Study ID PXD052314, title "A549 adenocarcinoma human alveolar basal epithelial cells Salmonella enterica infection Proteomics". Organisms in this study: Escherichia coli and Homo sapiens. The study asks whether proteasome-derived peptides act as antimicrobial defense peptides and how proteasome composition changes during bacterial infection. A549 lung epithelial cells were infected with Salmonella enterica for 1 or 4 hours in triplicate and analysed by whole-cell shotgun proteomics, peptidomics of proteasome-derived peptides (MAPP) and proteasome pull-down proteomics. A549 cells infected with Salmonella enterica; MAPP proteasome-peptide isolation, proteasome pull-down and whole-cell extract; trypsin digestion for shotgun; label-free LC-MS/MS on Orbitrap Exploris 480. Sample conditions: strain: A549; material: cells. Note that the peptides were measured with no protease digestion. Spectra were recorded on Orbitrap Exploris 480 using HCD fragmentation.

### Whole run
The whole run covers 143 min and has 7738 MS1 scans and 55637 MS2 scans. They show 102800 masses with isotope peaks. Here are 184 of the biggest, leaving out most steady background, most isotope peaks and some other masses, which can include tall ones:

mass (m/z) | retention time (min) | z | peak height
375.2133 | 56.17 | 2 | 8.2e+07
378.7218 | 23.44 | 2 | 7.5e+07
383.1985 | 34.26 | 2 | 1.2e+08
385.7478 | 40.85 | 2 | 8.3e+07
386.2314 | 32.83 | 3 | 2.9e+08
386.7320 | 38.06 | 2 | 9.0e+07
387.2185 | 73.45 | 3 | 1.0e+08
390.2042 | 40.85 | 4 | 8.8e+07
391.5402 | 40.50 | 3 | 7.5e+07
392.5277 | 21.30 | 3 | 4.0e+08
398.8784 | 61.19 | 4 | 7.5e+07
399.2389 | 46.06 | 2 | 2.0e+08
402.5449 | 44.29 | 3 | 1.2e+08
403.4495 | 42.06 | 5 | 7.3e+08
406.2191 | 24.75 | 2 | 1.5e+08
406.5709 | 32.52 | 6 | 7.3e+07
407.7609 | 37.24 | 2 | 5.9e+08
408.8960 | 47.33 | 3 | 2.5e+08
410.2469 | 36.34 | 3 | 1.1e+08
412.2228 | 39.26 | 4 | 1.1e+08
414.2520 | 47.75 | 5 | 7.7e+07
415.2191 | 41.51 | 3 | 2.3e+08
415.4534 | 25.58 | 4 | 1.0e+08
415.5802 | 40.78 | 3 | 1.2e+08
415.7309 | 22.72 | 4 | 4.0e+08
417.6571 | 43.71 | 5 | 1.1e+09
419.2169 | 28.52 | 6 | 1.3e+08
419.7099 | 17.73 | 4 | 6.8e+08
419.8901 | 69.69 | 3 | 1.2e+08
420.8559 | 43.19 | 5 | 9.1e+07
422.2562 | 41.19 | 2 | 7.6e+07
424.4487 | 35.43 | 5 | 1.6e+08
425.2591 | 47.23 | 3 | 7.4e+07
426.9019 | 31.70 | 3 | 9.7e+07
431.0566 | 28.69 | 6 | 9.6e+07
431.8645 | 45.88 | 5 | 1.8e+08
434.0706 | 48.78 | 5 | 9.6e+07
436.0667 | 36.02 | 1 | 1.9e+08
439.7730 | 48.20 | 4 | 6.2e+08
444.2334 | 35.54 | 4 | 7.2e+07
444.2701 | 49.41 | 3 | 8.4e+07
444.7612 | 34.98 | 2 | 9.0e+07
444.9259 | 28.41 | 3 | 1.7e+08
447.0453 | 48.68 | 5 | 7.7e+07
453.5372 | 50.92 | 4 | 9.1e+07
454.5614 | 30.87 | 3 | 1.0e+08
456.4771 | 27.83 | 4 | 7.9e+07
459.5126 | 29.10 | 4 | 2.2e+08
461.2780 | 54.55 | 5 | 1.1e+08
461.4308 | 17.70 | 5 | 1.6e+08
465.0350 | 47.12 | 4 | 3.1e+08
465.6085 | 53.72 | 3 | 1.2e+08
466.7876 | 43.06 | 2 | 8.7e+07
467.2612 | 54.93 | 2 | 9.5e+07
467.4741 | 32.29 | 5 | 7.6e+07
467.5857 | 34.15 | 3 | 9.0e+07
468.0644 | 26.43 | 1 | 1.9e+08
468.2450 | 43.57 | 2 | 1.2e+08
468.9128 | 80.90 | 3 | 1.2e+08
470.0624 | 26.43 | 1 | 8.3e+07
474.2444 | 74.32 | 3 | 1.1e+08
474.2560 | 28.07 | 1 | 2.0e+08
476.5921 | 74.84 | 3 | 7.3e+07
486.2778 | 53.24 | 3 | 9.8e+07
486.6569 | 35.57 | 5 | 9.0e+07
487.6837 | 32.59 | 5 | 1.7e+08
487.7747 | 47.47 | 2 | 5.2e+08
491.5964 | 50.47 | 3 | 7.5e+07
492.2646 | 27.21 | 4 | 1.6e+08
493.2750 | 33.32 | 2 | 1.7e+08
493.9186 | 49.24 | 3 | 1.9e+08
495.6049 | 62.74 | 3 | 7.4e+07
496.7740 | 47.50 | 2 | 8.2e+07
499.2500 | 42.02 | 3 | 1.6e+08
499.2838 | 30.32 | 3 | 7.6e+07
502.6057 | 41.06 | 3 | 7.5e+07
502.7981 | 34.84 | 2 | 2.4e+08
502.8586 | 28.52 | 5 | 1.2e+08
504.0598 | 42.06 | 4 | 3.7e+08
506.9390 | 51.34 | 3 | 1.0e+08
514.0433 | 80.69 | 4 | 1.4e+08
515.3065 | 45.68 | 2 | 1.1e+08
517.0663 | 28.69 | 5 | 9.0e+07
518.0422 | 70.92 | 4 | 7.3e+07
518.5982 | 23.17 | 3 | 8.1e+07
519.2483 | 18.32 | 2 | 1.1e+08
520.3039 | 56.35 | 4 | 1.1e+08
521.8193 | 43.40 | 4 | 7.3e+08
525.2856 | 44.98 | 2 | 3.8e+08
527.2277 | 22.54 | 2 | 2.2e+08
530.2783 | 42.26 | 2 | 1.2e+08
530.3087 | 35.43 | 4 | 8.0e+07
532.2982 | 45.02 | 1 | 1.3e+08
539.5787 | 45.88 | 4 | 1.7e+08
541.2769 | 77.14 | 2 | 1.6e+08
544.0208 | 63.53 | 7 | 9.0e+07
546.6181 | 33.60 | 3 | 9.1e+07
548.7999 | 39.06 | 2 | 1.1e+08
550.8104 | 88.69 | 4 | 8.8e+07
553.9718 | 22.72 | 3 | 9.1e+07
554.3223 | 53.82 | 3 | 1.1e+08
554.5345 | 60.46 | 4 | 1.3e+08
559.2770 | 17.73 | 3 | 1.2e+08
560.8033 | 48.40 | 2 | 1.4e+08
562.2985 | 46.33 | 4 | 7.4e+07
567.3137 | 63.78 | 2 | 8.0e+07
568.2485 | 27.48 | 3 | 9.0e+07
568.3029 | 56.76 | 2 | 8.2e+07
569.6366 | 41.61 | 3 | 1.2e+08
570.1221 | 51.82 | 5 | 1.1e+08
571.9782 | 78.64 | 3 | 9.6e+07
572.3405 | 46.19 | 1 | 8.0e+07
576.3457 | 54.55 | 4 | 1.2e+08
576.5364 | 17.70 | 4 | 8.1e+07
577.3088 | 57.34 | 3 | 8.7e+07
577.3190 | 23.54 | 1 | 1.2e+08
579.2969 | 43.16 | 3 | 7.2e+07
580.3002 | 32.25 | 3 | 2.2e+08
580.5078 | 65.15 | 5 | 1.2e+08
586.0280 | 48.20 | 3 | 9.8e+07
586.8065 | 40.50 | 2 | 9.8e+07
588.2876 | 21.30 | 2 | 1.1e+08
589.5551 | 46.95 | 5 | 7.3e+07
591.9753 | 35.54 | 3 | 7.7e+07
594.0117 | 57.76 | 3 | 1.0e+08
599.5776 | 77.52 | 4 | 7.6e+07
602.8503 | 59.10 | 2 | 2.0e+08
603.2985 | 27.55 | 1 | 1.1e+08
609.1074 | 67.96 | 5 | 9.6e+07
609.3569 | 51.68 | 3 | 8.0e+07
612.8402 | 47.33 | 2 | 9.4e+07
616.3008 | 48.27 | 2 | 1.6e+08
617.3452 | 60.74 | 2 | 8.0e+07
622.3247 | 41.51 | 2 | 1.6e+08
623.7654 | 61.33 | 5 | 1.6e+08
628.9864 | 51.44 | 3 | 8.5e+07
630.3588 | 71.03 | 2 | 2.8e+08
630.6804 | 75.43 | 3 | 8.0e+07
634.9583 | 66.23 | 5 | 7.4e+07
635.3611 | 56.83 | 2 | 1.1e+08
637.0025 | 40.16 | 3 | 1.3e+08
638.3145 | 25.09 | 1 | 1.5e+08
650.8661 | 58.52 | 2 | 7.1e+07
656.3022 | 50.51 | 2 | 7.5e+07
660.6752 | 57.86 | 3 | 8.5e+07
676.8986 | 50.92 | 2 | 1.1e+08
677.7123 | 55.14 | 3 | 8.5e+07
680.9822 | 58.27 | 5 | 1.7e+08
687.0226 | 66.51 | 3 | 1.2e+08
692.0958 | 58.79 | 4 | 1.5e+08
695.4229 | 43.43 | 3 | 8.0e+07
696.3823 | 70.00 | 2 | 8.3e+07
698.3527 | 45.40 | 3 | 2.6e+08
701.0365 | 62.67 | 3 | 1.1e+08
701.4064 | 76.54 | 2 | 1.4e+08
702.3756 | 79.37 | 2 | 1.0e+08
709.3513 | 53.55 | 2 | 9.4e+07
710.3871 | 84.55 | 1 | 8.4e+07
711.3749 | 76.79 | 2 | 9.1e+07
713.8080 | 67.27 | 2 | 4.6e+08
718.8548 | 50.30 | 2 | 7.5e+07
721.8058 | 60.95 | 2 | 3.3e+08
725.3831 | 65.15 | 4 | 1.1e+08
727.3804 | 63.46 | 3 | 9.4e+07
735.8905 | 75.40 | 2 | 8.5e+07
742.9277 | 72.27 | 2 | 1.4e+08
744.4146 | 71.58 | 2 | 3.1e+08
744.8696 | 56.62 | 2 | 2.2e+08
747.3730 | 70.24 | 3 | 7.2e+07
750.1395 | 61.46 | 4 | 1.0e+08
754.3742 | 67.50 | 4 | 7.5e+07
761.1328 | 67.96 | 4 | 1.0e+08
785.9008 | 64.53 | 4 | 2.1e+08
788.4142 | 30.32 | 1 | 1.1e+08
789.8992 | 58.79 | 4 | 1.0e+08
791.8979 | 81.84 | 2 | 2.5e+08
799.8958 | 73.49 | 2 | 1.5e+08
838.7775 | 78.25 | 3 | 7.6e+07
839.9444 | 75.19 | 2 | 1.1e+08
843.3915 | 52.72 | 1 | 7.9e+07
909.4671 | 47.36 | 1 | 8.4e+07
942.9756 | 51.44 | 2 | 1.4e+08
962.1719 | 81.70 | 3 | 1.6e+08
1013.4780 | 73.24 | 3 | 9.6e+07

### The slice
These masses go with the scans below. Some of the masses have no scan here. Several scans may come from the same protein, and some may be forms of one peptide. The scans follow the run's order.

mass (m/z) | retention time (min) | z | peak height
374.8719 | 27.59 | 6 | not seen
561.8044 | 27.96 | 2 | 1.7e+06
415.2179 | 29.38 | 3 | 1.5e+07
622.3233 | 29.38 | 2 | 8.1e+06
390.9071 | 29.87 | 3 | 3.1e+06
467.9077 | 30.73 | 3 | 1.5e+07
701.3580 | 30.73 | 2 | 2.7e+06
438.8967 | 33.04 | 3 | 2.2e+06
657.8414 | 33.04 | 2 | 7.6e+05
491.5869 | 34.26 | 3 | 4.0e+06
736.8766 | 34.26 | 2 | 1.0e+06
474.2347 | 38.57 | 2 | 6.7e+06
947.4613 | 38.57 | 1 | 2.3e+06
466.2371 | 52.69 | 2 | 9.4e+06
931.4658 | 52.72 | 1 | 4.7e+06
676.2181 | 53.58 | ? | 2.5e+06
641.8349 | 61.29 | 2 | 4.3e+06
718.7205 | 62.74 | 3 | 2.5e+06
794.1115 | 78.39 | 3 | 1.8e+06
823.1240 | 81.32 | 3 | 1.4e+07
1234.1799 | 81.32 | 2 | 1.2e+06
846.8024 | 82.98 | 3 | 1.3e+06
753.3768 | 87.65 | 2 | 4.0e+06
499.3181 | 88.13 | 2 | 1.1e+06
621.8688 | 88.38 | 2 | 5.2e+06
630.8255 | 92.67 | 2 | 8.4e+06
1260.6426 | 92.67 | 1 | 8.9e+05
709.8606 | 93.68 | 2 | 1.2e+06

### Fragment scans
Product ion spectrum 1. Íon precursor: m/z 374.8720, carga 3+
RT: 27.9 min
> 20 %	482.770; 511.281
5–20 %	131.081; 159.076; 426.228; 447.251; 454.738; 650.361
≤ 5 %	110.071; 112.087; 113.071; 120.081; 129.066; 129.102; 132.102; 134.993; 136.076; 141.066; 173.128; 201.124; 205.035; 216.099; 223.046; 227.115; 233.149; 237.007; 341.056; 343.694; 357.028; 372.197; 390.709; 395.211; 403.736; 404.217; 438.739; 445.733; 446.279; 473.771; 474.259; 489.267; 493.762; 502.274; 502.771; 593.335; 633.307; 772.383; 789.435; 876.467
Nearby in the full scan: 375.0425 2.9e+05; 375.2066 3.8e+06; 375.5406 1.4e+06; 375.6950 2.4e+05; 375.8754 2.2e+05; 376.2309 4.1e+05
Matches:
1) TGASRGFGRTL, 99%
Fragment annotation: 132.10 = y1 | 233.15 = y2 | 593.34 = y5 | 650.36 = y6 | 403.74 = y7 2+ | 447.25 = y8 2+ | 482.77 = y9 2+ | 511.28 = y10 2+ | 159.08 = b2 | 445.73 = b9 2+ | 789.44 = y7-NH3 | 876.47 = y8-NH3 | 438.74 = y8-NH3 2+ | 474.26 = y9-NH3 2+ | 502.27 = y10-H2O 2+ | 502.77 = y10-NH3 2+ | 141.07 = b2-H2O | 131.08 = a2 | 129.07 = int. GA | 216.10 = int. GAS | 372.20 = int. GASR | 112.09 = imm R-NH3 | 120.08 = imm F

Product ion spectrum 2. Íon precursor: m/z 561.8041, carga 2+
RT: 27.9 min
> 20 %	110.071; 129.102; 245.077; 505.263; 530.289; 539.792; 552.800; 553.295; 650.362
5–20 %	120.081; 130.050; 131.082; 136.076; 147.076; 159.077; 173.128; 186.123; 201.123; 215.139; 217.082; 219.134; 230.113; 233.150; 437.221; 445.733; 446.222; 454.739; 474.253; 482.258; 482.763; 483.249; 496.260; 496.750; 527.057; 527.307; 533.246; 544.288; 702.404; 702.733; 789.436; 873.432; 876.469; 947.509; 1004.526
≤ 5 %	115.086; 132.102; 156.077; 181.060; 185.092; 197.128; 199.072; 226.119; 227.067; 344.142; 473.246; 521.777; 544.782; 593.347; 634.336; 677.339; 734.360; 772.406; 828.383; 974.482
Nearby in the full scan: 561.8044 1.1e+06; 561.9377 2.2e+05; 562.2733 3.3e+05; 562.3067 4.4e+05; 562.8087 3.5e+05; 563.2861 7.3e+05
The same neutral mass as scan 1, at another charge and at about the same time. Shared peaks include scan 1's b2, b9 2+, y1, y2 and y6.
Matches:
1) TGASRGFGRTL, 99%
Fragment annotation: 132.10 = y1 | 233.15 = y2 | 650.36 = y6 | 159.08 = b2 | 230.11 = b3 | 473.25 = b5 | 677.34 = b7 | 734.36 = b8 | 445.73 = b9 2+ | 496.26 = b10 2+ | 215.14 = y2-H2O | 789.44 = y7-NH3 | 876.47 = y8-NH3 | 947.51 = y9-NH3 | 474.25 = y9-NH3 2+ | 1004.53 = y10-NH3 | 873.43 = b9-NH3 | 437.22 = b9-NH3 2+ | 974.48 = b10-NH3 | 131.08 = a2 | 552.80 = prec-H2O 2+ | 553.30 = prec-NH3 2+ | 120.08 = imm F

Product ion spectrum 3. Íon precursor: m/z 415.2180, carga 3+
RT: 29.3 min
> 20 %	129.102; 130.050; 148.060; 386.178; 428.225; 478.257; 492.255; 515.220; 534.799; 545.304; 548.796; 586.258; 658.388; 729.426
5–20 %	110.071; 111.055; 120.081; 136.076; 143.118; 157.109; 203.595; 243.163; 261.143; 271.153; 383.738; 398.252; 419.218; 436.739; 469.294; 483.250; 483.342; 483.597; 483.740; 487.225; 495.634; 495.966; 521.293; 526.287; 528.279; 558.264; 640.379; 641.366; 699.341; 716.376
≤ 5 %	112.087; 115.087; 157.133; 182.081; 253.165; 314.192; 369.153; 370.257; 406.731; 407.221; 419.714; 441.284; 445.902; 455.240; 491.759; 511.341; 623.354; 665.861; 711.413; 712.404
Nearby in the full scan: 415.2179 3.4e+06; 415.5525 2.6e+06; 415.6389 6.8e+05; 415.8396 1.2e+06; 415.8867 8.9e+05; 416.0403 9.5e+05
Matches:
1) RNDEALRQLE, 99%
Fragment annotation: 148.06 = y1 | 261.14 = y2 | 545.30 = y4 | 658.39 = y5 | 729.43 = y6 | 271.15 = b2 | 386.18 = b3 | 515.22 = b4 | 586.26 = b5 | 699.34 = b6 | 428.23 = b7 2+ | 492.26 = b8 2+ | 548.80 = b9 2+ | 130.05 = y1-H2O | 528.28 = y4-NH3 | 640.38 = y5-H2O | 641.37 = y5-NH3 | 711.41 = y6-H2O | 712.40 = y6-NH3 | 369.15 = b3-NH3 | 419.22 = b7-H2O 2+ | 419.71 = b7-NH3 2+ | 483.25 = b8-H2O 2+ | 483.74 = b8-NH3 2+ | 487.23 = a4 | 558.26 = a5 | 398.25 = int. LRQ | 112.09 = imm R-NH3

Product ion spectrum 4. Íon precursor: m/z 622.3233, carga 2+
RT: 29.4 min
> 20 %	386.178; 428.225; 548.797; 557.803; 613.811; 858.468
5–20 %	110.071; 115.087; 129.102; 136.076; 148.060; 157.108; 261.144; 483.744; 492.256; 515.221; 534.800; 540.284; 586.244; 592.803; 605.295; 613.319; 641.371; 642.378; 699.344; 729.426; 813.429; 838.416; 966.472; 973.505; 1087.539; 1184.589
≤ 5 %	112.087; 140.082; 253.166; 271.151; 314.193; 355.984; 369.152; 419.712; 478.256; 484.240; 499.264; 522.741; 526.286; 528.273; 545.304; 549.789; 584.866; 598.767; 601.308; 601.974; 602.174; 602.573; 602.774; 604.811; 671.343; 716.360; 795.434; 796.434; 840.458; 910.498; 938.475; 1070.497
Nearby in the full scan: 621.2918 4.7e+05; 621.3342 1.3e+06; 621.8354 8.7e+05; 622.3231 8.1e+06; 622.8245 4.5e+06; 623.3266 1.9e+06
Same neutral mass as scan 3, in a different charge state and at about the same time. The peaks in common include scan 3's b6, b7 2+, b8 2+, b9 2+, y1, y2, y4 and y6.
Matches:
1) RNDEALRQLE, 99%
Fragment annotation: 148.06 = y1 | 261.14 = y2 | 545.30 = y4 | 729.43 = y6 | 858.47 = y7 | 1087.54 = y9 | 271.15 = b2 | 386.18 = b3 | 515.22 = b4 | 699.34 = b6 | 428.23 = b7 2+ | 492.26 = b8 2+ | 548.80 = b9 2+ | 528.27 = y4-NH3 | 840.46 = y7-H2O | 369.15 = b3-NH3 | 838.42 = b7-NH3 | 419.71 = b7-NH3 2+ | 966.47 = b8-NH3 | 483.74 = b8-NH3 2+ | 540.28 = b9-NH3 2+ | 671.34 = a6 | 613.32 = prec-H2O 2+ | 613.81 = prec-NH3 2+ | 112.09 = imm R-NH3

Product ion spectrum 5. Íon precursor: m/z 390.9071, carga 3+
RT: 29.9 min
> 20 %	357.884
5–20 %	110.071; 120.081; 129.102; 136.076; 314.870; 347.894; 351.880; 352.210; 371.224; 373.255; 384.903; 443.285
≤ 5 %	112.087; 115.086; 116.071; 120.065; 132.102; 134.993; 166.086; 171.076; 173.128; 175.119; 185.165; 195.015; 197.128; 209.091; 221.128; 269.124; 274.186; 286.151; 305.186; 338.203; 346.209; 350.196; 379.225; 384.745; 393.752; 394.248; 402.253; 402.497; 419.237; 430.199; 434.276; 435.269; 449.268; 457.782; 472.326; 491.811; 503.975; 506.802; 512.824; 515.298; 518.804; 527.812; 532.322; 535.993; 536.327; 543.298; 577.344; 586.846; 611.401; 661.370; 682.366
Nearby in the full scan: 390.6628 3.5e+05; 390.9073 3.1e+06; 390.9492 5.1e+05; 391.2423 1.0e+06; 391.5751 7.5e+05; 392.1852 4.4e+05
Matches:
1) ERSGLRVVRV, 99%
Fragment annotation: 274.19 = y2 | 373.26 = y3 | 472.33 = y4 | 443.29 = y8 2+ | 347.89 = y9 3+ | 286.15 = b2 | 430.20 = b4 | 543.30 = b5 | 350.20 = b6 2+ | 449.27 = b8 2+ | 611.40 = y5-NH3 | 434.28 = y8-H2O 2+ | 512.82 = y9-NH3 2+ | 269.12 = b2-NH3 | 682.37 = b6-NH3 | 518.80 = b9-NH3 2+ | 515.30 = a5 | 384.90 = prec-H2O 3+ | 112.09 = imm R-NH3

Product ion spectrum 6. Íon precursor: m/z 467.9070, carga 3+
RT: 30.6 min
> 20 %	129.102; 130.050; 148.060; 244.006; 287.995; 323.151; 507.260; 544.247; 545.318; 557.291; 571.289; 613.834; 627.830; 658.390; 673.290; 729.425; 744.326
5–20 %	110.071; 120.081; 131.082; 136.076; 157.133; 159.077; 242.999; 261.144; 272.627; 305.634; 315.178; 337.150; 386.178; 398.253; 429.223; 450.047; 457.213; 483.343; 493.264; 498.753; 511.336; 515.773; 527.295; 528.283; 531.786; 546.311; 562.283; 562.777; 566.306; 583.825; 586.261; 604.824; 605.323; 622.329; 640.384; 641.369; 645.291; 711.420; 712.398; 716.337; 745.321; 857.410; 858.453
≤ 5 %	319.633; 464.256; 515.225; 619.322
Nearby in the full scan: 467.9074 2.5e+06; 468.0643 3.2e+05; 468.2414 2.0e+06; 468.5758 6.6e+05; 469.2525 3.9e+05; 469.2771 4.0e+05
Compared with scan 3, this peptide measures about 158.07 Da heavier. Recurring here: scan 3's y1, y2, y5 and y6. Moved by the same mass: scan 3's b2 to 429.22 (b4 here), b3 to 544.25 (b5 here), b4 to 673.29 (b6 here), b5 to 744.33 (b7 here), b6 to 857.41 (b8 here).
Matches:
1) SARNDEALRQLE, 99%
Fragment annotation: 148.06 = y1 | 261.14 = y2 | 658.39 = y5 | 729.43 = y6 | 622.33 = y10 2+ | 159.08 = b2 | 315.18 = b3 | 429.22 = b4 | 544.25 = b5 | 272.63 = b5 2+ | 673.29 = b6 | 337.15 = b6 2+ | 744.33 = b7 | 857.41 = b8 | 507.26 = b9 2+ | 571.29 = b10 2+ | 627.83 = b11 2+ | 130.05 = y1-H2O | 527.30 = y4-H2O | 528.28 = y4-NH3 | 640.38 = y5-H2O | 711.42 = y6-H2O | 712.40 = y6-NH3 | 562.28 = b10-H2O 2+ | 562.78 = b10-NH3 2+ | 619.32 = b11-NH3 2+ | 131.08 = a2 | 645.29 = a6 | 716.34 = a7 | 386.18 = int. RND | 398.25 = int. LRQ | 457.21 = int. ARND | 511.34 = int. LRQL

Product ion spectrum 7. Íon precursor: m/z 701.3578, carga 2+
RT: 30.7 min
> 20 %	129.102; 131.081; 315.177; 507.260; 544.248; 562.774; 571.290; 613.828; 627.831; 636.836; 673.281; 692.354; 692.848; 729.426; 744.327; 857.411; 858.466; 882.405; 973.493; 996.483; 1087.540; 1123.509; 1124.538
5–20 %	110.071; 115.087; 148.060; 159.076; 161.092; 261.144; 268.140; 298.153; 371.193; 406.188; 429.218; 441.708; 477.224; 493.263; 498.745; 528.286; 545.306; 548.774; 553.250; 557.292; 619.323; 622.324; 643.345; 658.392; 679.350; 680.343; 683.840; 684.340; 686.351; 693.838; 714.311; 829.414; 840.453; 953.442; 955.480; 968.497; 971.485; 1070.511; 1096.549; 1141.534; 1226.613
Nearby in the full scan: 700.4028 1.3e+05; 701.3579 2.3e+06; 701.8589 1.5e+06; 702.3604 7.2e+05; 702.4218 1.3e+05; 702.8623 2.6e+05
Same neutral mass as scan 6, in a different charge state and at about the same time. Recurring here: scan 6's b9 2+, b10 2+, b11 2+, y1, y2, y5, y6 and y10 2+.
Matches:
1) SARNDEALRQLE, 99%
Fragment annotation: 148.06 = y1 | 261.14 = y2 | 545.31 = y4 | 658.39 = y5 | 729.43 = y6 | 858.47 = y7 | 973.49 = y8 | 1087.54 = y9 | 622.32 = y10 2+ | 159.08 = b2 | 315.18 = b3 | 429.22 = b4 | 544.25 = b5 | 744.33 = b7 | 857.41 = b8 | 507.26 = b9 2+ | 571.29 = b10 2+ | 627.83 = b11 2+ | 371.19 = y3-H2O | 840.45 = y7-H2O | 955.48 = y8-H2O | 1070.51 = y9-NH3 | 1226.61 = y10-NH3 | 298.15 = b3-NH3 | 996.48 = b9-NH3 | 498.75 = b9-NH3 2+ | 1124.54 = b10-NH3 | 562.77 = b10-NH3 2+ | 619.32 = b11-NH3 2+ | 131.08 = a2 | 829.41 = a8 | 692.35 = prec-H2O 2+ | 692.85 = prec-NH3 2+

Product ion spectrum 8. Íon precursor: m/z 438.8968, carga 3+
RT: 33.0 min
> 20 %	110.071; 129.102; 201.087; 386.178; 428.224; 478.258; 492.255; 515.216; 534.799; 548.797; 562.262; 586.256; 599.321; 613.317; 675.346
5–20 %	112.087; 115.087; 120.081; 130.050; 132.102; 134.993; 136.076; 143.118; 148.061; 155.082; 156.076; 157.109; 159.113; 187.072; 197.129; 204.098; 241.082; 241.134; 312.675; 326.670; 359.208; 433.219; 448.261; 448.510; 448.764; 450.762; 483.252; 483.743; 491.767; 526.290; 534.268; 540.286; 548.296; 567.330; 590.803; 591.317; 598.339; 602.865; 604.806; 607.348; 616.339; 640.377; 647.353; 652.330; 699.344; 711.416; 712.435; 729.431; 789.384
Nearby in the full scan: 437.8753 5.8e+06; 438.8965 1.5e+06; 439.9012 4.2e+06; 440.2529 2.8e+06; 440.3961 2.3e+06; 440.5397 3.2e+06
Compared with scan 3, the neutral mass is about 71.04 Da heavier. Shared peaks include that scan's b3, b4, b5, b6, b7 2+, b8 2+ and b9 2+. Moved by the same mass: that scan's y4 to 616.34 (y5 here), y5 to 729.43 (y6 here).
Matches:
1) RNDEALRQLEA, 99%
Fragment annotation: 616.34 = y5 | 729.43 = y6 | 386.18 = b3 | 515.22 = b4 | 586.26 = b5 | 699.34 = b6 | 428.22 = b7 2+ | 492.26 = b8 2+ | 548.80 = b9 2+ | 613.32 = b10 2+ | 201.09 = y2-H2O | 598.34 = y5-H2O | 599.32 = y5-NH3 | 711.42 = y6-H2O | 483.25 = b8-H2O 2+ | 483.74 = b8-NH3 2+ | 540.29 = b9-NH3 2+ | 604.81 = b10-NH3 2+ | 433.22 = prec-NH3 3+ | 112.09 = imm R-NH3

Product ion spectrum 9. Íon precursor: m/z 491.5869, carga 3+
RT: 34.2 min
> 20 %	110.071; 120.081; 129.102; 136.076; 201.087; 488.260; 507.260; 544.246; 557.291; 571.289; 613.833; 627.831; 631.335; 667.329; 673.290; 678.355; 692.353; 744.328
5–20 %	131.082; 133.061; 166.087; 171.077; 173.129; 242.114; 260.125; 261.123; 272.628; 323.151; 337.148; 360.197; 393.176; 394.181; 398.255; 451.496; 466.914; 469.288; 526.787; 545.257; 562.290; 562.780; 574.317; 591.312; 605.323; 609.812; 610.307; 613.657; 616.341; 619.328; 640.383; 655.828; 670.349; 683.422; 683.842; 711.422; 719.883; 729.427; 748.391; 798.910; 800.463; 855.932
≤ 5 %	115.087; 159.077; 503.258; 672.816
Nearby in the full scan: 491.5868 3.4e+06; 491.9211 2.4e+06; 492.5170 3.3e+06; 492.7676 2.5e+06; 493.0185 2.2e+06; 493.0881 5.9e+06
Against scan 7, this peptide measures about 71.04 Da heavier. The peaks in common include scan 7's b2, b5, b7, b9 2+, b10 2+ and b11 2+. Moved by the same mass: scan 7's y4 to 616.34 (y5 here), y5 to 729.43 (y6 here), y6 to 800.46 (y7 here).
Matches:
1) SARNDEALRQLEA, 99%
Fragment annotation: 616.34 = y5 | 729.43 = y6 | 800.46 = y7 | 159.08 = b2 | 544.25 = b5 | 272.63 = b5 2+ | 673.29 = b6 | 337.15 = b6 2+ | 744.33 = b7 | 507.26 = b9 2+ | 571.29 = b10 2+ | 627.83 = b11 2+ | 692.35 = b12 2+ | 201.09 = y2-H2O | 711.42 = y6-H2O | 562.78 = b10-NH3 2+ | 683.84 = b12-NH3 2+ | 131.08 = a2 | 469.29 = int. ALRQ

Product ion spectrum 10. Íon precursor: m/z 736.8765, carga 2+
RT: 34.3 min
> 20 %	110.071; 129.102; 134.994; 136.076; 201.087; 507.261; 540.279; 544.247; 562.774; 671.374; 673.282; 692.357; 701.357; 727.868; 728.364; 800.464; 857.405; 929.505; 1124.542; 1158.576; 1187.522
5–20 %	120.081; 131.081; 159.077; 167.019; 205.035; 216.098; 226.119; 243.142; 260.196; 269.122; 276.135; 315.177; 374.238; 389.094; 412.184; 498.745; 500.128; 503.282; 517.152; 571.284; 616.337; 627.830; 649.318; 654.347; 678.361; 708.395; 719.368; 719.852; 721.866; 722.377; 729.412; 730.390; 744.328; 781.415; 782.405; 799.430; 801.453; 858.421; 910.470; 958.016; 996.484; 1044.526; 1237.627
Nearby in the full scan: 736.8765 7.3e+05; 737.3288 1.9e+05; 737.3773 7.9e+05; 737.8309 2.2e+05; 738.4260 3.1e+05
The same neutral mass as scan 9, in a different charge state and at about the same time. Recurring here: scan 9's b7, b9 2+, b10 2+, b11 2+, b12 2+, y5, y6 and y7.
Matches:
1) SARNDEALRQLEA, 99%
Fragment annotation: 616.34 = y5 | 729.41 = y6 | 800.46 = y7 | 929.51 = y8 | 1044.53 = y9 | 1158.58 = y10 | 159.08 = b2 | 315.18 = b3 | 544.25 = b5 | 673.28 = b6 | 744.33 = b7 | 857.41 = b8 | 507.26 = b9 2+ | 571.28 = b10 2+ | 627.83 = b11 2+ | 692.36 = b12 2+ | 201.09 = y2-H2O | 649.32 = y11-NH3 2+ | 996.48 = b9-NH3 | 498.75 = b9-NH3 2+ | 1124.54 = b10-NH3 | 562.77 = b10-NH3 2+ | 1237.63 = b11-NH3 | 131.08 = a2 | 727.87 = prec-H2O 2+ | 728.36 = prec-NH3 2+

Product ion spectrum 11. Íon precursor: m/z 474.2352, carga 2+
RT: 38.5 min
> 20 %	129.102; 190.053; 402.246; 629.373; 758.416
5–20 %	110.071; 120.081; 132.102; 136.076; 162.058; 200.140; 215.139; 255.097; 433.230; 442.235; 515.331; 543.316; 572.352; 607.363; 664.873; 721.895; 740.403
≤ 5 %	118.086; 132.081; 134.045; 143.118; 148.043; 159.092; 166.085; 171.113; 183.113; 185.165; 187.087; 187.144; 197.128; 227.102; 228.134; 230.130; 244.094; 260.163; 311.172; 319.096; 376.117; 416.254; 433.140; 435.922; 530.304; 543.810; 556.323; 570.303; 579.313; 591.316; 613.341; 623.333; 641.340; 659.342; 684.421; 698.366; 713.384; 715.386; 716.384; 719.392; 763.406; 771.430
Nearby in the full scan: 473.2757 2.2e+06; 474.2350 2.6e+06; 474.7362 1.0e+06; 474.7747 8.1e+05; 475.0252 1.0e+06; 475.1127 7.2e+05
Matches:
1) (ac)-M(ox)EGGLGRAV, 99%
Fragment annotation: 118.09 = y1 | 402.25 = y4 | 515.33 = y5 | 572.35 = y6 | 629.37 = y7 | 758.42 = y8 | 190.05 = b1 | 319.10 = b2 | 376.12 = b3 | 433.14 = b4 | 171.11 = y2-H2O | 740.40 = y8-H2O | 255.10 = b2-CH4SO | 162.06 = a1 | 442.24 = prec-CH4SO 2+ | 228.13 = int. GGL | 244.09 = int. EGG

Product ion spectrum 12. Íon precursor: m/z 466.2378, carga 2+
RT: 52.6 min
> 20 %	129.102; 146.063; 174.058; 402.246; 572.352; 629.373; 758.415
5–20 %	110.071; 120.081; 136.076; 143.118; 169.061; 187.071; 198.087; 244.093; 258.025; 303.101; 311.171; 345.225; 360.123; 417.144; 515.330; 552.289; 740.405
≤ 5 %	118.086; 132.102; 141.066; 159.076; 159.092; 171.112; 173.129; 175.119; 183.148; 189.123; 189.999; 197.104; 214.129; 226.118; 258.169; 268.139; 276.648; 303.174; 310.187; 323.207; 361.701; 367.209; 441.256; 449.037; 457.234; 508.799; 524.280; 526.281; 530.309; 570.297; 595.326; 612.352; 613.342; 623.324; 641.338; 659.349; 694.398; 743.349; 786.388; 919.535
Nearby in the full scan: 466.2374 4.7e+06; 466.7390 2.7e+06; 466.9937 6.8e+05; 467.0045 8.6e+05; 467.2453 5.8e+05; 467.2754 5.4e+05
Compared with scan 11, this peptide measures about 15.99 Da lighter. The peaks in common include scan 11's y1, y4, y5, y6, y7 and y8. Moved by the same mass: that scan's b1 to 174.06, b2 to 303.10, b3 to 360.12, b4 to 417.14.
Matches:
1) (ac)-MEGGLGRAV, 99%
Fragment annotation: 118.09 = y1 | 189.12 = y2 | 345.23 = y3 | 402.25 = y4 | 515.33 = y5 | 258.17 = y5 2+ | 572.35 = y6 | 629.37 = y7 | 758.42 = y8 | 174.06 = b1 | 303.10 = b2 | 360.12 = b3 | 417.14 = b4 | 743.35 = b7 | 171.11 = y2-H2O | 612.35 = y7-NH3 | 740.41 = y8-H2O | 146.06 = a1 | 457.23 = prec-H2O 2+ | 159.08 = int. EG-CO | 169.06 = int. EG-H2O | 187.07 = int. EG | 214.13 = int. GR | 244.09 = int. EGG

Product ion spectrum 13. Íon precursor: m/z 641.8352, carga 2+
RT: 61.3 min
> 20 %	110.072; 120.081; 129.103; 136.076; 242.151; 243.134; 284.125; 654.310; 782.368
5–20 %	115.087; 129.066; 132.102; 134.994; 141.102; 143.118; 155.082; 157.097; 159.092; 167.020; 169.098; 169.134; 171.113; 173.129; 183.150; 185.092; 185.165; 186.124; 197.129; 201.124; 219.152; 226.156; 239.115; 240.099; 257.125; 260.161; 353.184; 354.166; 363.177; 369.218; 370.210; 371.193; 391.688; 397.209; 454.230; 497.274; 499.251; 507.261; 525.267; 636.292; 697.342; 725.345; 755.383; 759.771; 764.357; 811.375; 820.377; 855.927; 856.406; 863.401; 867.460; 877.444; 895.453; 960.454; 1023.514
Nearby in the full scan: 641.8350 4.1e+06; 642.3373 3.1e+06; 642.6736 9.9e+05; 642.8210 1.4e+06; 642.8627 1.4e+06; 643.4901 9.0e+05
Matches:
1) PADLGAEAGLQQL, 99%
Fragment annotation: 132.10 = y1 | 260.16 = y2 | 169.10 = b2 | 284.13 = b3 | 397.21 = b4 | 454.23 = b5 | 525.27 = b6 | 654.31 = b7 | 725.35 = b8 | 782.37 = b9 | 895.45 = b10 | 1023.51 = b11 | 242.15 = y2-H2O | 243.13 = y2-NH3 | 370.21 = y3-H2O | 371.19 = y3-NH3 | 507.26 = b6-H2O | 764.36 = b9-H2O | 877.44 = b10-H2O | 141.10 = a2 | 497.27 = a6 | 867.46 = a10

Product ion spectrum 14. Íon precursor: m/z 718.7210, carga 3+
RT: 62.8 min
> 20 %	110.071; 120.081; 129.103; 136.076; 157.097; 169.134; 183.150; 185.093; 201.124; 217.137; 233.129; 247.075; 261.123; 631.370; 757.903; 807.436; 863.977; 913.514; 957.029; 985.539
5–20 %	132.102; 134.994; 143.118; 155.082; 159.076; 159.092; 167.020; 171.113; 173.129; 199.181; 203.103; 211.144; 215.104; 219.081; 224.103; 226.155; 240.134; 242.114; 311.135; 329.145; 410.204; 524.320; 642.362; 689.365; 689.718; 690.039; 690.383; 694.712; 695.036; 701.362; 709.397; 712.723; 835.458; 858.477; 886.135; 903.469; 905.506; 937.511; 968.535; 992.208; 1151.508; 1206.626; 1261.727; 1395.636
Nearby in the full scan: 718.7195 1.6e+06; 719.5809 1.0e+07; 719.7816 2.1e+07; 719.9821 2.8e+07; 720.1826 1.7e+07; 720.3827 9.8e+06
Matches:
1) SPGSVLVLSARNDEALRQLE, 90%
Fragment annotation: 858.48 = y7 | 701.36 = y12 2+ | 757.90 = y13 2+ | 807.44 = y14 2+ | 863.98 = y15 2+ | 913.51 = y16 2+ | 957.03 = y17 2+ | 985.54 = y18 2+ | 689.72 = y19 3+ | 185.09 = b2 | 242.11 = b3 | 329.15 = b4 | 224.10 = b3-H2O | 311.14 = b4-H2O | 410.20 = b5-H2O | 157.10 = a2 | 712.72 = prec-H2O 3+

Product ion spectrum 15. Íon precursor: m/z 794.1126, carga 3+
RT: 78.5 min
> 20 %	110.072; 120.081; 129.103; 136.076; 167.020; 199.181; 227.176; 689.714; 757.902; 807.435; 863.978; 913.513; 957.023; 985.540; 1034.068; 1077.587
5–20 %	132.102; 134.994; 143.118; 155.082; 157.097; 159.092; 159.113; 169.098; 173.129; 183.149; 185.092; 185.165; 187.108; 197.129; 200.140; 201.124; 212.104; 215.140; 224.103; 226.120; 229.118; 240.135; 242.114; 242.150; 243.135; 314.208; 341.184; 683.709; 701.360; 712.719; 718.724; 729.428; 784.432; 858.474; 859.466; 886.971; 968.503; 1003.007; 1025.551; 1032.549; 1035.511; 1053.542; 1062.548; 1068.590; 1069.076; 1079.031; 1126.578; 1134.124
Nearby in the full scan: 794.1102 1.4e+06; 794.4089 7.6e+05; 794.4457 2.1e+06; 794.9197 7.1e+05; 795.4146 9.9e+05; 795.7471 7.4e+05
Relative to scan 14, the neutral mass is about 226.17 Da heavier. Shared peaks include that scan's y12 2+, y13 2+, y14 2+, y15 2+, y16 2+, y17 2+, y18 2+ and y19 3+.
Matches:
1) LLSPGSVLVLSARNDEALRQLE, 99%
Fragment annotation: 729.43 = y6 | 858.47 = y7 | 701.36 = y12 2+ | 757.90 = y13 2+ | 807.44 = y14 2+ | 863.98 = y15 2+ | 913.51 = y16 2+ | 957.02 = y17 2+ | 985.54 = y18 2+ | 1034.07 = y19 2+ | 689.71 = y19 3+ | 1077.59 = y20 2+ | 718.72 = y20 3+ | 1134.12 = y21 2+ | 227.18 = b2 | 314.21 = b3 | 243.14 = y2-H2O | 1025.55 = y19-NH3 2+ | 1069.08 = y20-NH3 2+ | 199.18 = a2 | 155.08 = int. PG | 157.10 = int. SP-CO | 159.11 = int. SV-CO | 169.10 = int. SV-H2O | 173.13 = int. LS-CO | 185.09 = int. SP | 187.11 = int. SV | 201.12 = int. LS | 224.10 = int. SPG-H2O | 242.11 = int. SPG | 242.15 = int. QL | 341.18 = int. PGSV

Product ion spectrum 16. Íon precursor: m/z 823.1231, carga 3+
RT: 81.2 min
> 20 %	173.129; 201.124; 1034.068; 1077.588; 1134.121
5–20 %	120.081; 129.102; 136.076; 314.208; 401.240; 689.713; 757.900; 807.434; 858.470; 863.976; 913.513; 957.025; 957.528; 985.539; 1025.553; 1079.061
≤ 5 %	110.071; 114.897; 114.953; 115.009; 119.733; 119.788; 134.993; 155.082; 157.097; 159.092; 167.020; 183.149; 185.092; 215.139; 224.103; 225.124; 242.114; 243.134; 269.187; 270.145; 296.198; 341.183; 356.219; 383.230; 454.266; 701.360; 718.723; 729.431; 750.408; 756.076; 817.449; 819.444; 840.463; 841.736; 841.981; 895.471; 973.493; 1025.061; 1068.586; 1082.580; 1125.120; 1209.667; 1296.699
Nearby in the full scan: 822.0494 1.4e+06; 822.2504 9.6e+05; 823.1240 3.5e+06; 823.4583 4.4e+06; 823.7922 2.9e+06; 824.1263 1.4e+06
Against scan 15, this peptide measures about 87.03 Da heavier. Recurring here: scan 15's y15 2+, y16 2+, y17 2+, y18 2+, y19 2+, y20 2+, y20 3+ and y21 2+. Moved by the same mass: that scan's b2 to 314.21 (b3 here), b3 to 401.24 (b4 here).
Matches:
1) SLLSPGSVLVLSARNDEALRQLE, 99%
Fragment annotation: 729.43 = y6 | 858.47 = y7 | 973.49 = y8 | 701.36 = y12 2+ | 757.90 = y13 2+ | 807.43 = y14 2+ | 863.98 = y15 2+ | 913.51 = y16 2+ | 957.03 = y17 2+ | 985.54 = y18 2+ | 1034.07 = y19 2+ | 1077.59 = y20 2+ | 718.72 = y20 3+ | 1134.12 = y21 2+ | 201.12 = b2 | 314.21 = b3 | 401.24 = b4 | 243.13 = y2-H2O | 840.46 = y7-H2O | 1025.06 = y19-H2O 2+ | 1025.55 = y19-NH3 2+ | 1125.12 = y21-H2O 2+ | 296.20 = b3-H2O | 383.23 = b4-H2O | 173.13 = a2 | 817.45 = prec-NH3 3+ | 155.08 = int. PG | 157.10 = int. SP-CO | 185.09 = int. SP | 224.10 = int. SPG-H2O | 242.11 = int. SPG | 341.18 = int. PGSV | 454.27 = int. PGSVL | 957.53 = y17 2+ iso1

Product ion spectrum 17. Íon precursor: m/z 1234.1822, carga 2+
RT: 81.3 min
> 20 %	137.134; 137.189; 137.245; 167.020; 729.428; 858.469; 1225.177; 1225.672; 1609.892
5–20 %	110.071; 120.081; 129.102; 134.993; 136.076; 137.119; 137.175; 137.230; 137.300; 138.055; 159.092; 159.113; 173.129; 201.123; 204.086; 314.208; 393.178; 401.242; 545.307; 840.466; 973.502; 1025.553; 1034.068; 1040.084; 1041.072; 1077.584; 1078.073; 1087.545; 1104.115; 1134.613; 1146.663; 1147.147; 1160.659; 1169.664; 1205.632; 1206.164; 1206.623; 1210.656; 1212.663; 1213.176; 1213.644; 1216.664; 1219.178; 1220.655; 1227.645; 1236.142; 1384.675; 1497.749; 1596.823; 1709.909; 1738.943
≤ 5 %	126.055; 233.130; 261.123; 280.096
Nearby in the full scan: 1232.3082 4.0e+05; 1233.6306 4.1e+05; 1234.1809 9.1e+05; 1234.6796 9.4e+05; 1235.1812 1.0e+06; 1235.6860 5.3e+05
The same neutral mass as scan 16, in a different charge state and at about the same time. Shared peaks include that scan's b2, b3, b4, y6, y7, y8, y19 2+ and y20 2+.
Matches:
1) SLLSPGSVLVLSARNDEALRQLE, 99%
Fragment annotation: 545.31 = y4 | 729.43 = y6 | 858.47 = y7 | 973.50 = y8 | 1087.55 = y9 | 1034.07 = y19 2+ | 1077.58 = y20 2+ | 201.12 = b2 | 314.21 = b3 | 401.24 = b4 | 1609.89 = b16 | 1738.94 = b17 | 1040.08 = b20 2+ | 1104.12 = b21 2+ | 1160.66 = b22 2+ | 840.47 = y7-H2O | 1384.68 = y12-NH3 | 1025.55 = y19-NH3 2+ | 173.13 = a2 | 1225.18 = prec-H2O 2+ | 1225.67 = prec-NH3 2+

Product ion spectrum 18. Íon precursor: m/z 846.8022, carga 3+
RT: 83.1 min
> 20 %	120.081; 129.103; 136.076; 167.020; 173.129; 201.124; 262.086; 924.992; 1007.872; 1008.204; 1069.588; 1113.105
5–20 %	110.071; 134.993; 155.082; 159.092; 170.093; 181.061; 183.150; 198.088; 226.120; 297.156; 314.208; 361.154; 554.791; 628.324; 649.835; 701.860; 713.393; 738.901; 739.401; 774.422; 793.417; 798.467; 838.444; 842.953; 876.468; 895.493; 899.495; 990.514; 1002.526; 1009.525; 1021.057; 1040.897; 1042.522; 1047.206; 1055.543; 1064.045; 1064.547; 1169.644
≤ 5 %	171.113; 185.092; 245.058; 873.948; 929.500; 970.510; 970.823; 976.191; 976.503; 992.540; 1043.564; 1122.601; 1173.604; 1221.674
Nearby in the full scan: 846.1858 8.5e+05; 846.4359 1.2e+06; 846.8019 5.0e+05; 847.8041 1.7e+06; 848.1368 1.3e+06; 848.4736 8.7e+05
Relative to scan 17, this peptide measures about 71.03 Da heavier. Recurring here: that scan's b2 and b3. Shifted by that mass, divided by the ion's charge: that scan's y7 to 929.50 (y8 here), y19 2+ to 1069.59 (y20 2+ here), y20 2+ to 1113.11 (y21 2+ here).
Matches:
1) SLLSPGSVLVLSARNDEALRQLEA, 90%
Fragment annotation: 929.50 = y8 | 793.42 = y14 2+ | 842.95 = y15 2+ | 899.50 = y16 2+ | 992.54 = y18 2+ | 1021.06 = y19 2+ | 1069.59 = y20 2+ | 1113.11 = y21 2+ | 1169.64 = y22 2+ | 201.12 = b2 | 314.21 = b3 | 173.13 = a2

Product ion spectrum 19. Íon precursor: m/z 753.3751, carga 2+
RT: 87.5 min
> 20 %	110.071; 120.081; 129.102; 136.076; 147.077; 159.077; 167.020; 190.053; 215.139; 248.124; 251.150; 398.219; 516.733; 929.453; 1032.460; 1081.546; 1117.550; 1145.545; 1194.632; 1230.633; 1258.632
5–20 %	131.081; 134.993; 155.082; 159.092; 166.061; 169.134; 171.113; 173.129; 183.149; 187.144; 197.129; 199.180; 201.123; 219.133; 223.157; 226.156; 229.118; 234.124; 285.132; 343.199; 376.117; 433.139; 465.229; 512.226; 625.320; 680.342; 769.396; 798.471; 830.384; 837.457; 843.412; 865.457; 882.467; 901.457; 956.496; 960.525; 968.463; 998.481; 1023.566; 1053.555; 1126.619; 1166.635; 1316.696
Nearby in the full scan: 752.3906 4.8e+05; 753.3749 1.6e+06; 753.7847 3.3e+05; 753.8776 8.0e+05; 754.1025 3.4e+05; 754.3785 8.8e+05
Relative to scan 11, the neutral mass is about 558.28 Da heavier. Shared peaks include scan 11's b1, b3 and b4. Shifted by that mass: scan 11's y4 to 960.53 (y10 here), y8 to 1316.70 (y14 here).
Matches:
1) (ac)-M(ox)EGGLGRAVCLLTGA, 99%
Fragment annotation: 147.08 = y2 | 248.12 = y3 | 960.53 = y10 | 1316.70 = y14 | 190.05 = b1 | 376.12 = b3 | 433.14 = b4 | 830.38 = b8 | 929.45 = b9 | 465.23 = b9 2+ | 1032.46 = b10 | 516.73 = b10 2+ | 1145.55 = b11 | 1258.63 = b12 | 680.34 = b13 2+ | 343.20 = y4-H2O | 865.46 = b9-CH4SO | 968.46 = b10-CH4SO | 1081.55 = b11-CH4SO | 1194.63 = b12-CH4SO | 901.46 = a9 | 1117.55 = a11 | 1230.63 = a12 | 131.08 = int. TG-CO | 159.08 = int. TG | 171.11 = int. GL | 187.14 = int. LT-CO | 197.13 = int. LT-H2O | 215.14 = int. LT

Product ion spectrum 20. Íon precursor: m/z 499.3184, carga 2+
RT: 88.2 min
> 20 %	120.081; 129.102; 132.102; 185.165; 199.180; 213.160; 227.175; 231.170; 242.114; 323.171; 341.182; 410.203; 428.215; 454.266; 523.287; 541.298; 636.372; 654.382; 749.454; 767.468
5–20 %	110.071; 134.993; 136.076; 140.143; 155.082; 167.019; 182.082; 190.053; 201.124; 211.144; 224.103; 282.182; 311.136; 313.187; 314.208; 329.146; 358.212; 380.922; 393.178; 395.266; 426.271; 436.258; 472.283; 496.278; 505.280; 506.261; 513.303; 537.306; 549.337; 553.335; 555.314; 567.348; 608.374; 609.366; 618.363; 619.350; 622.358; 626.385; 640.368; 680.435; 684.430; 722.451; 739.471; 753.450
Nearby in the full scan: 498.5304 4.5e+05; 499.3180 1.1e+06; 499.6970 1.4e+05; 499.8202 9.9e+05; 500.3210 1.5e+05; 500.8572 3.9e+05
Matches:
1) LLSPGSVLVL, 99%
Fragment annotation: 132.10 = y1 | 231.17 = y2 | 684.43 = y7 | 227.18 = b2 | 314.21 = b3 | 555.31 = b6 | 654.38 = b7 | 767.47 = b8 | 213.16 = y2-H2O | 753.45 = y8-H2O | 537.31 = b6-H2O | 636.37 = b7-H2O | 749.45 = b8-H2O | 199.18 = a2 | 626.39 = a7 | 739.47 = a8 | 155.08 = int. PG | 201.12 = int. LS | 224.10 = int. SPG-H2O | 242.11 = int. SPG | 329.15 = int. SPGS | 341.18 = int. PGSV | 454.27 = int. PGSVL | 553.34 = int. PGSVLV

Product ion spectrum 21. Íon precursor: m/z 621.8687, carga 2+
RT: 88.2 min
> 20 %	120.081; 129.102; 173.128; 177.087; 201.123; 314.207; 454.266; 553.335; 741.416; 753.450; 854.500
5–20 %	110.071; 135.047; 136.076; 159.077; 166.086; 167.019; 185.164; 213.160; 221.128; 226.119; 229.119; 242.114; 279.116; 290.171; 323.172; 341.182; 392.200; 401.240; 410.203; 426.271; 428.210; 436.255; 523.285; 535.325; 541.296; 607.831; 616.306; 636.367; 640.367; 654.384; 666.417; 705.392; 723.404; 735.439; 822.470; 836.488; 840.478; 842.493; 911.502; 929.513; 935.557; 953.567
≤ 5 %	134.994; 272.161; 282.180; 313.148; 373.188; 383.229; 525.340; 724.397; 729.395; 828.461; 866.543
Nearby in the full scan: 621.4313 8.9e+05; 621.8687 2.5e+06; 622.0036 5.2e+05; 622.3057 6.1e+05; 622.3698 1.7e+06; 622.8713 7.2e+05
Against scan 16, the neutral mass is about 1224.62 Da lighter. Shared peaks include that scan's b2, b3 and b4.
Matches:
1) SLLSPGSVLVLSA, 98%
Fragment annotation: 177.09 = y2 | 290.17 = y3 | 842.49 = y9 | 201.12 = b2 | 314.21 = b3 | 401.24 = b4 | 741.42 = b8 | 854.50 = b9 | 953.57 = b10 | 159.08 = y2-H2O | 272.16 = y3-H2O | 383.23 = b4-H2O | 723.40 = b8-H2O | 836.49 = b9-H2O | 935.56 = b10-H2O | 173.13 = a2 | 185.16 = int. VL-CO | 213.16 = int. VL | 242.11 = int. SPG | 454.27 = int. PGSVL | 553.34 = int. PGSVLV
Probable second peptide in the scan: KDPQFLVTFF/2 at m/z 621.33, with 166.09 = y1 | 341.18 = b3 | 616.31 = b5 | 729.40 = b6 | 828.46 = b7 | 929.51 = b8

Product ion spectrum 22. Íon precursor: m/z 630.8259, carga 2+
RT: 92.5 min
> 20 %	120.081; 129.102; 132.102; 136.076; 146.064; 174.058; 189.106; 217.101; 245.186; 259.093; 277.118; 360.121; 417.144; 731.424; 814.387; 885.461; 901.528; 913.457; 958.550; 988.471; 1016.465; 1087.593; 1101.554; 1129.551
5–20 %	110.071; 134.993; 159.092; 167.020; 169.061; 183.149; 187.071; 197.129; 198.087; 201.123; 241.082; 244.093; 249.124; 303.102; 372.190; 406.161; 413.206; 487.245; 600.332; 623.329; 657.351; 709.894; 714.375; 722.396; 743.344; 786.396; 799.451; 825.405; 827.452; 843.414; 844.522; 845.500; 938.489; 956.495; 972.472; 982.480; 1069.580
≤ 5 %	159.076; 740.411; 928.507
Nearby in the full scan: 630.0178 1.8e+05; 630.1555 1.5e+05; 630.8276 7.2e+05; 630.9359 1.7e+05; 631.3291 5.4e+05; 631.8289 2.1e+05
Against scan 12, this peptide measures about 329.18 Da heavier. The peaks in common include scan 12's b1, b2, b3, b4 and b7. Moved by the same mass: scan 12's y4 to 731.42 (y7 here), y6 to 901.53 (y9 here), y7 to 958.55 (y10 here), y8 to 1087.59 (y11 here).
Matches:
1) (ac)-MEGGLGRAVCLL, 99%
Fragment annotation: 132.10 = y1 | 245.19 = y2 | 731.42 = y7 | 901.53 = y9 | 958.55 = y10 | 1087.59 = y11 | 174.06 = b1 | 303.10 = b2 | 360.12 = b3 | 417.14 = b4 | 743.34 = b7 | 814.39 = b8 | 913.46 = b9 | 1016.47 = b10 | 1129.55 = b11 | 1069.58 = y11-H2O | 146.06 = a1 | 786.40 = a8 | 885.46 = a9 | 988.47 = a10 | 1101.55 = a11 | 159.08 = int. EG-CO | 169.06 = int. EG-H2O | 187.07 = int. EG | 189.11 = int. CL-CO | 217.10 = int. CL | 244.09 = int. EGG

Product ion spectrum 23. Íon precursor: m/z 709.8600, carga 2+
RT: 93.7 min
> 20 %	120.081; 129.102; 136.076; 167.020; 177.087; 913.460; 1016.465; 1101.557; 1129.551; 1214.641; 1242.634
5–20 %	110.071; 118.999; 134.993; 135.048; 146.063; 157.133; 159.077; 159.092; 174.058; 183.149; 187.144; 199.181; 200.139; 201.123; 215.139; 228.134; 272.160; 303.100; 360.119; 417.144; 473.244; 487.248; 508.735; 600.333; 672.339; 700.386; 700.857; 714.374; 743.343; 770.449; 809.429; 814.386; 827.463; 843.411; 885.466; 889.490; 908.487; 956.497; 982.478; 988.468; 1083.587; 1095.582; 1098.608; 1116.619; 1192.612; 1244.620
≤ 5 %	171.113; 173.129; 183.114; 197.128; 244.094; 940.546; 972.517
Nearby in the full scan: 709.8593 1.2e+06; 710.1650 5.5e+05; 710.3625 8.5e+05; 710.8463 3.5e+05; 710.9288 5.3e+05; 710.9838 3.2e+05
Against scan 22, the neutral mass is about 158.07 Da heavier. Recurring here: that scan's b1, b2, b3, b4, b8, b9, b10 and b11. Shifted by that mass: that scan's y7 to 889.49 (y9 here), y10 to 1116.62 (y12 here).
Matches:
1) (ac)-MEGGLGRAVCLLTG, 99%
Fragment annotation: 177.09 = y2 | 889.49 = y9 | 1116.62 = y12 | 174.06 = b1 | 303.10 = b2 | 360.12 = b3 | 417.14 = b4 | 814.39 = b8 | 913.46 = b9 | 1016.47 = b10 | 508.74 = b10 2+ | 1129.55 = b11 | 1242.63 = b12 | 672.34 = b13 2+ | 159.08 = y2-H2O | 272.16 = y3-H2O | 1098.61 = y12-H2O | 146.06 = a1 | 885.47 = a9 | 988.47 = a10 | 1101.56 = a11 | 1214.64 = a12 | 700.86 = prec-H2O 2+ | 171.11 = int. GL | 187.14 = int. LT-CO | 197.13 = int. LT-H2O | 215.14 = int. LT | 228.13 = int. GGL | 244.09 = int. EGG

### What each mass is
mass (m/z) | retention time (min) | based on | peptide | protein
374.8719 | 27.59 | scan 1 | TGASRGFGRTL | SPR
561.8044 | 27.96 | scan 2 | TGASRGFGRTL | SPR
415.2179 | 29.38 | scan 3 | RNDEALRQLE | SPR
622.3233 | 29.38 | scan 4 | RNDEALRQLE | SPR
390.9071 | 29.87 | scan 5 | ERSGLRVVRV | SPR
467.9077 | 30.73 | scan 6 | SARNDEALRQLE | SPR
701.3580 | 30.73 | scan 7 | SARNDEALRQLE | SPR
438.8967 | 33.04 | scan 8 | RNDEALRQLEA | SPR
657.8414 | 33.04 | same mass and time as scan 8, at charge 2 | RNDEALRQLEA | SPR
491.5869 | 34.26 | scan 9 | SARNDEALRQLEA | SPR
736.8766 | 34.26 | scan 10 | SARNDEALRQLEA | SPR
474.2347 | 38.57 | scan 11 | (ac)-M(ox)EGGLGRAV | SPR
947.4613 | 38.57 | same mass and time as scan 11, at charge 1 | (ac)-M(ox)EGGLGRAV | SPR
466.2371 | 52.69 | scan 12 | (ac)-MEGGLGRAV | SPR
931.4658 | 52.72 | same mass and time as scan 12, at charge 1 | (ac)-MEGGLGRAV | SPR
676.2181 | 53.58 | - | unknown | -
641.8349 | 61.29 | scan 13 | PADLGAEAGLQQL | SPR
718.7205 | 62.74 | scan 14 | SPGSVLVLSARNDEALRQLE | SPR
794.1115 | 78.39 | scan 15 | LLSPGSVLVLSARNDEALRQLE | SPR
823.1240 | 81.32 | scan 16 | SLLSPGSVLVLSARNDEALRQLE | SPR
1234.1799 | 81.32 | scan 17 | SLLSPGSVLVLSARNDEALRQLE | SPR
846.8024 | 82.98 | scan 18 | SLLSPGSVLVLSARNDEALRQLEA | SPR
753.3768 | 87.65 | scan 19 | (ac)-M(ox)EGGLGRAVCLLTGA | SPR
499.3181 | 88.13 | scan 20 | LLSPGSVLVL | SPR
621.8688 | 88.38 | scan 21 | SLLSPGSVLVLSA | SPR
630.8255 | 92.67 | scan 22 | (ac)-MEGGLGRAVCLL | SPR
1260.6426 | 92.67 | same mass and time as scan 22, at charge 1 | (ac)-MEGGLGRAVCLL | SPR
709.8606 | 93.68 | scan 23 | (ac)-MEGGLGRAVCLLTG | SPR

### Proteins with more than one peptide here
- Scans 1, 2, 3, 4, 5, 6, 7, 8, 9, 10, 11, 12, 13, 14, 15, 16, 17, 18, 19, 20, 21, 22 and 23: 17 peptides of Sepiapterin reductase (SPR, P35270). These scans cover residues 1-23, 29-52 and 57-79 of its 261 residues.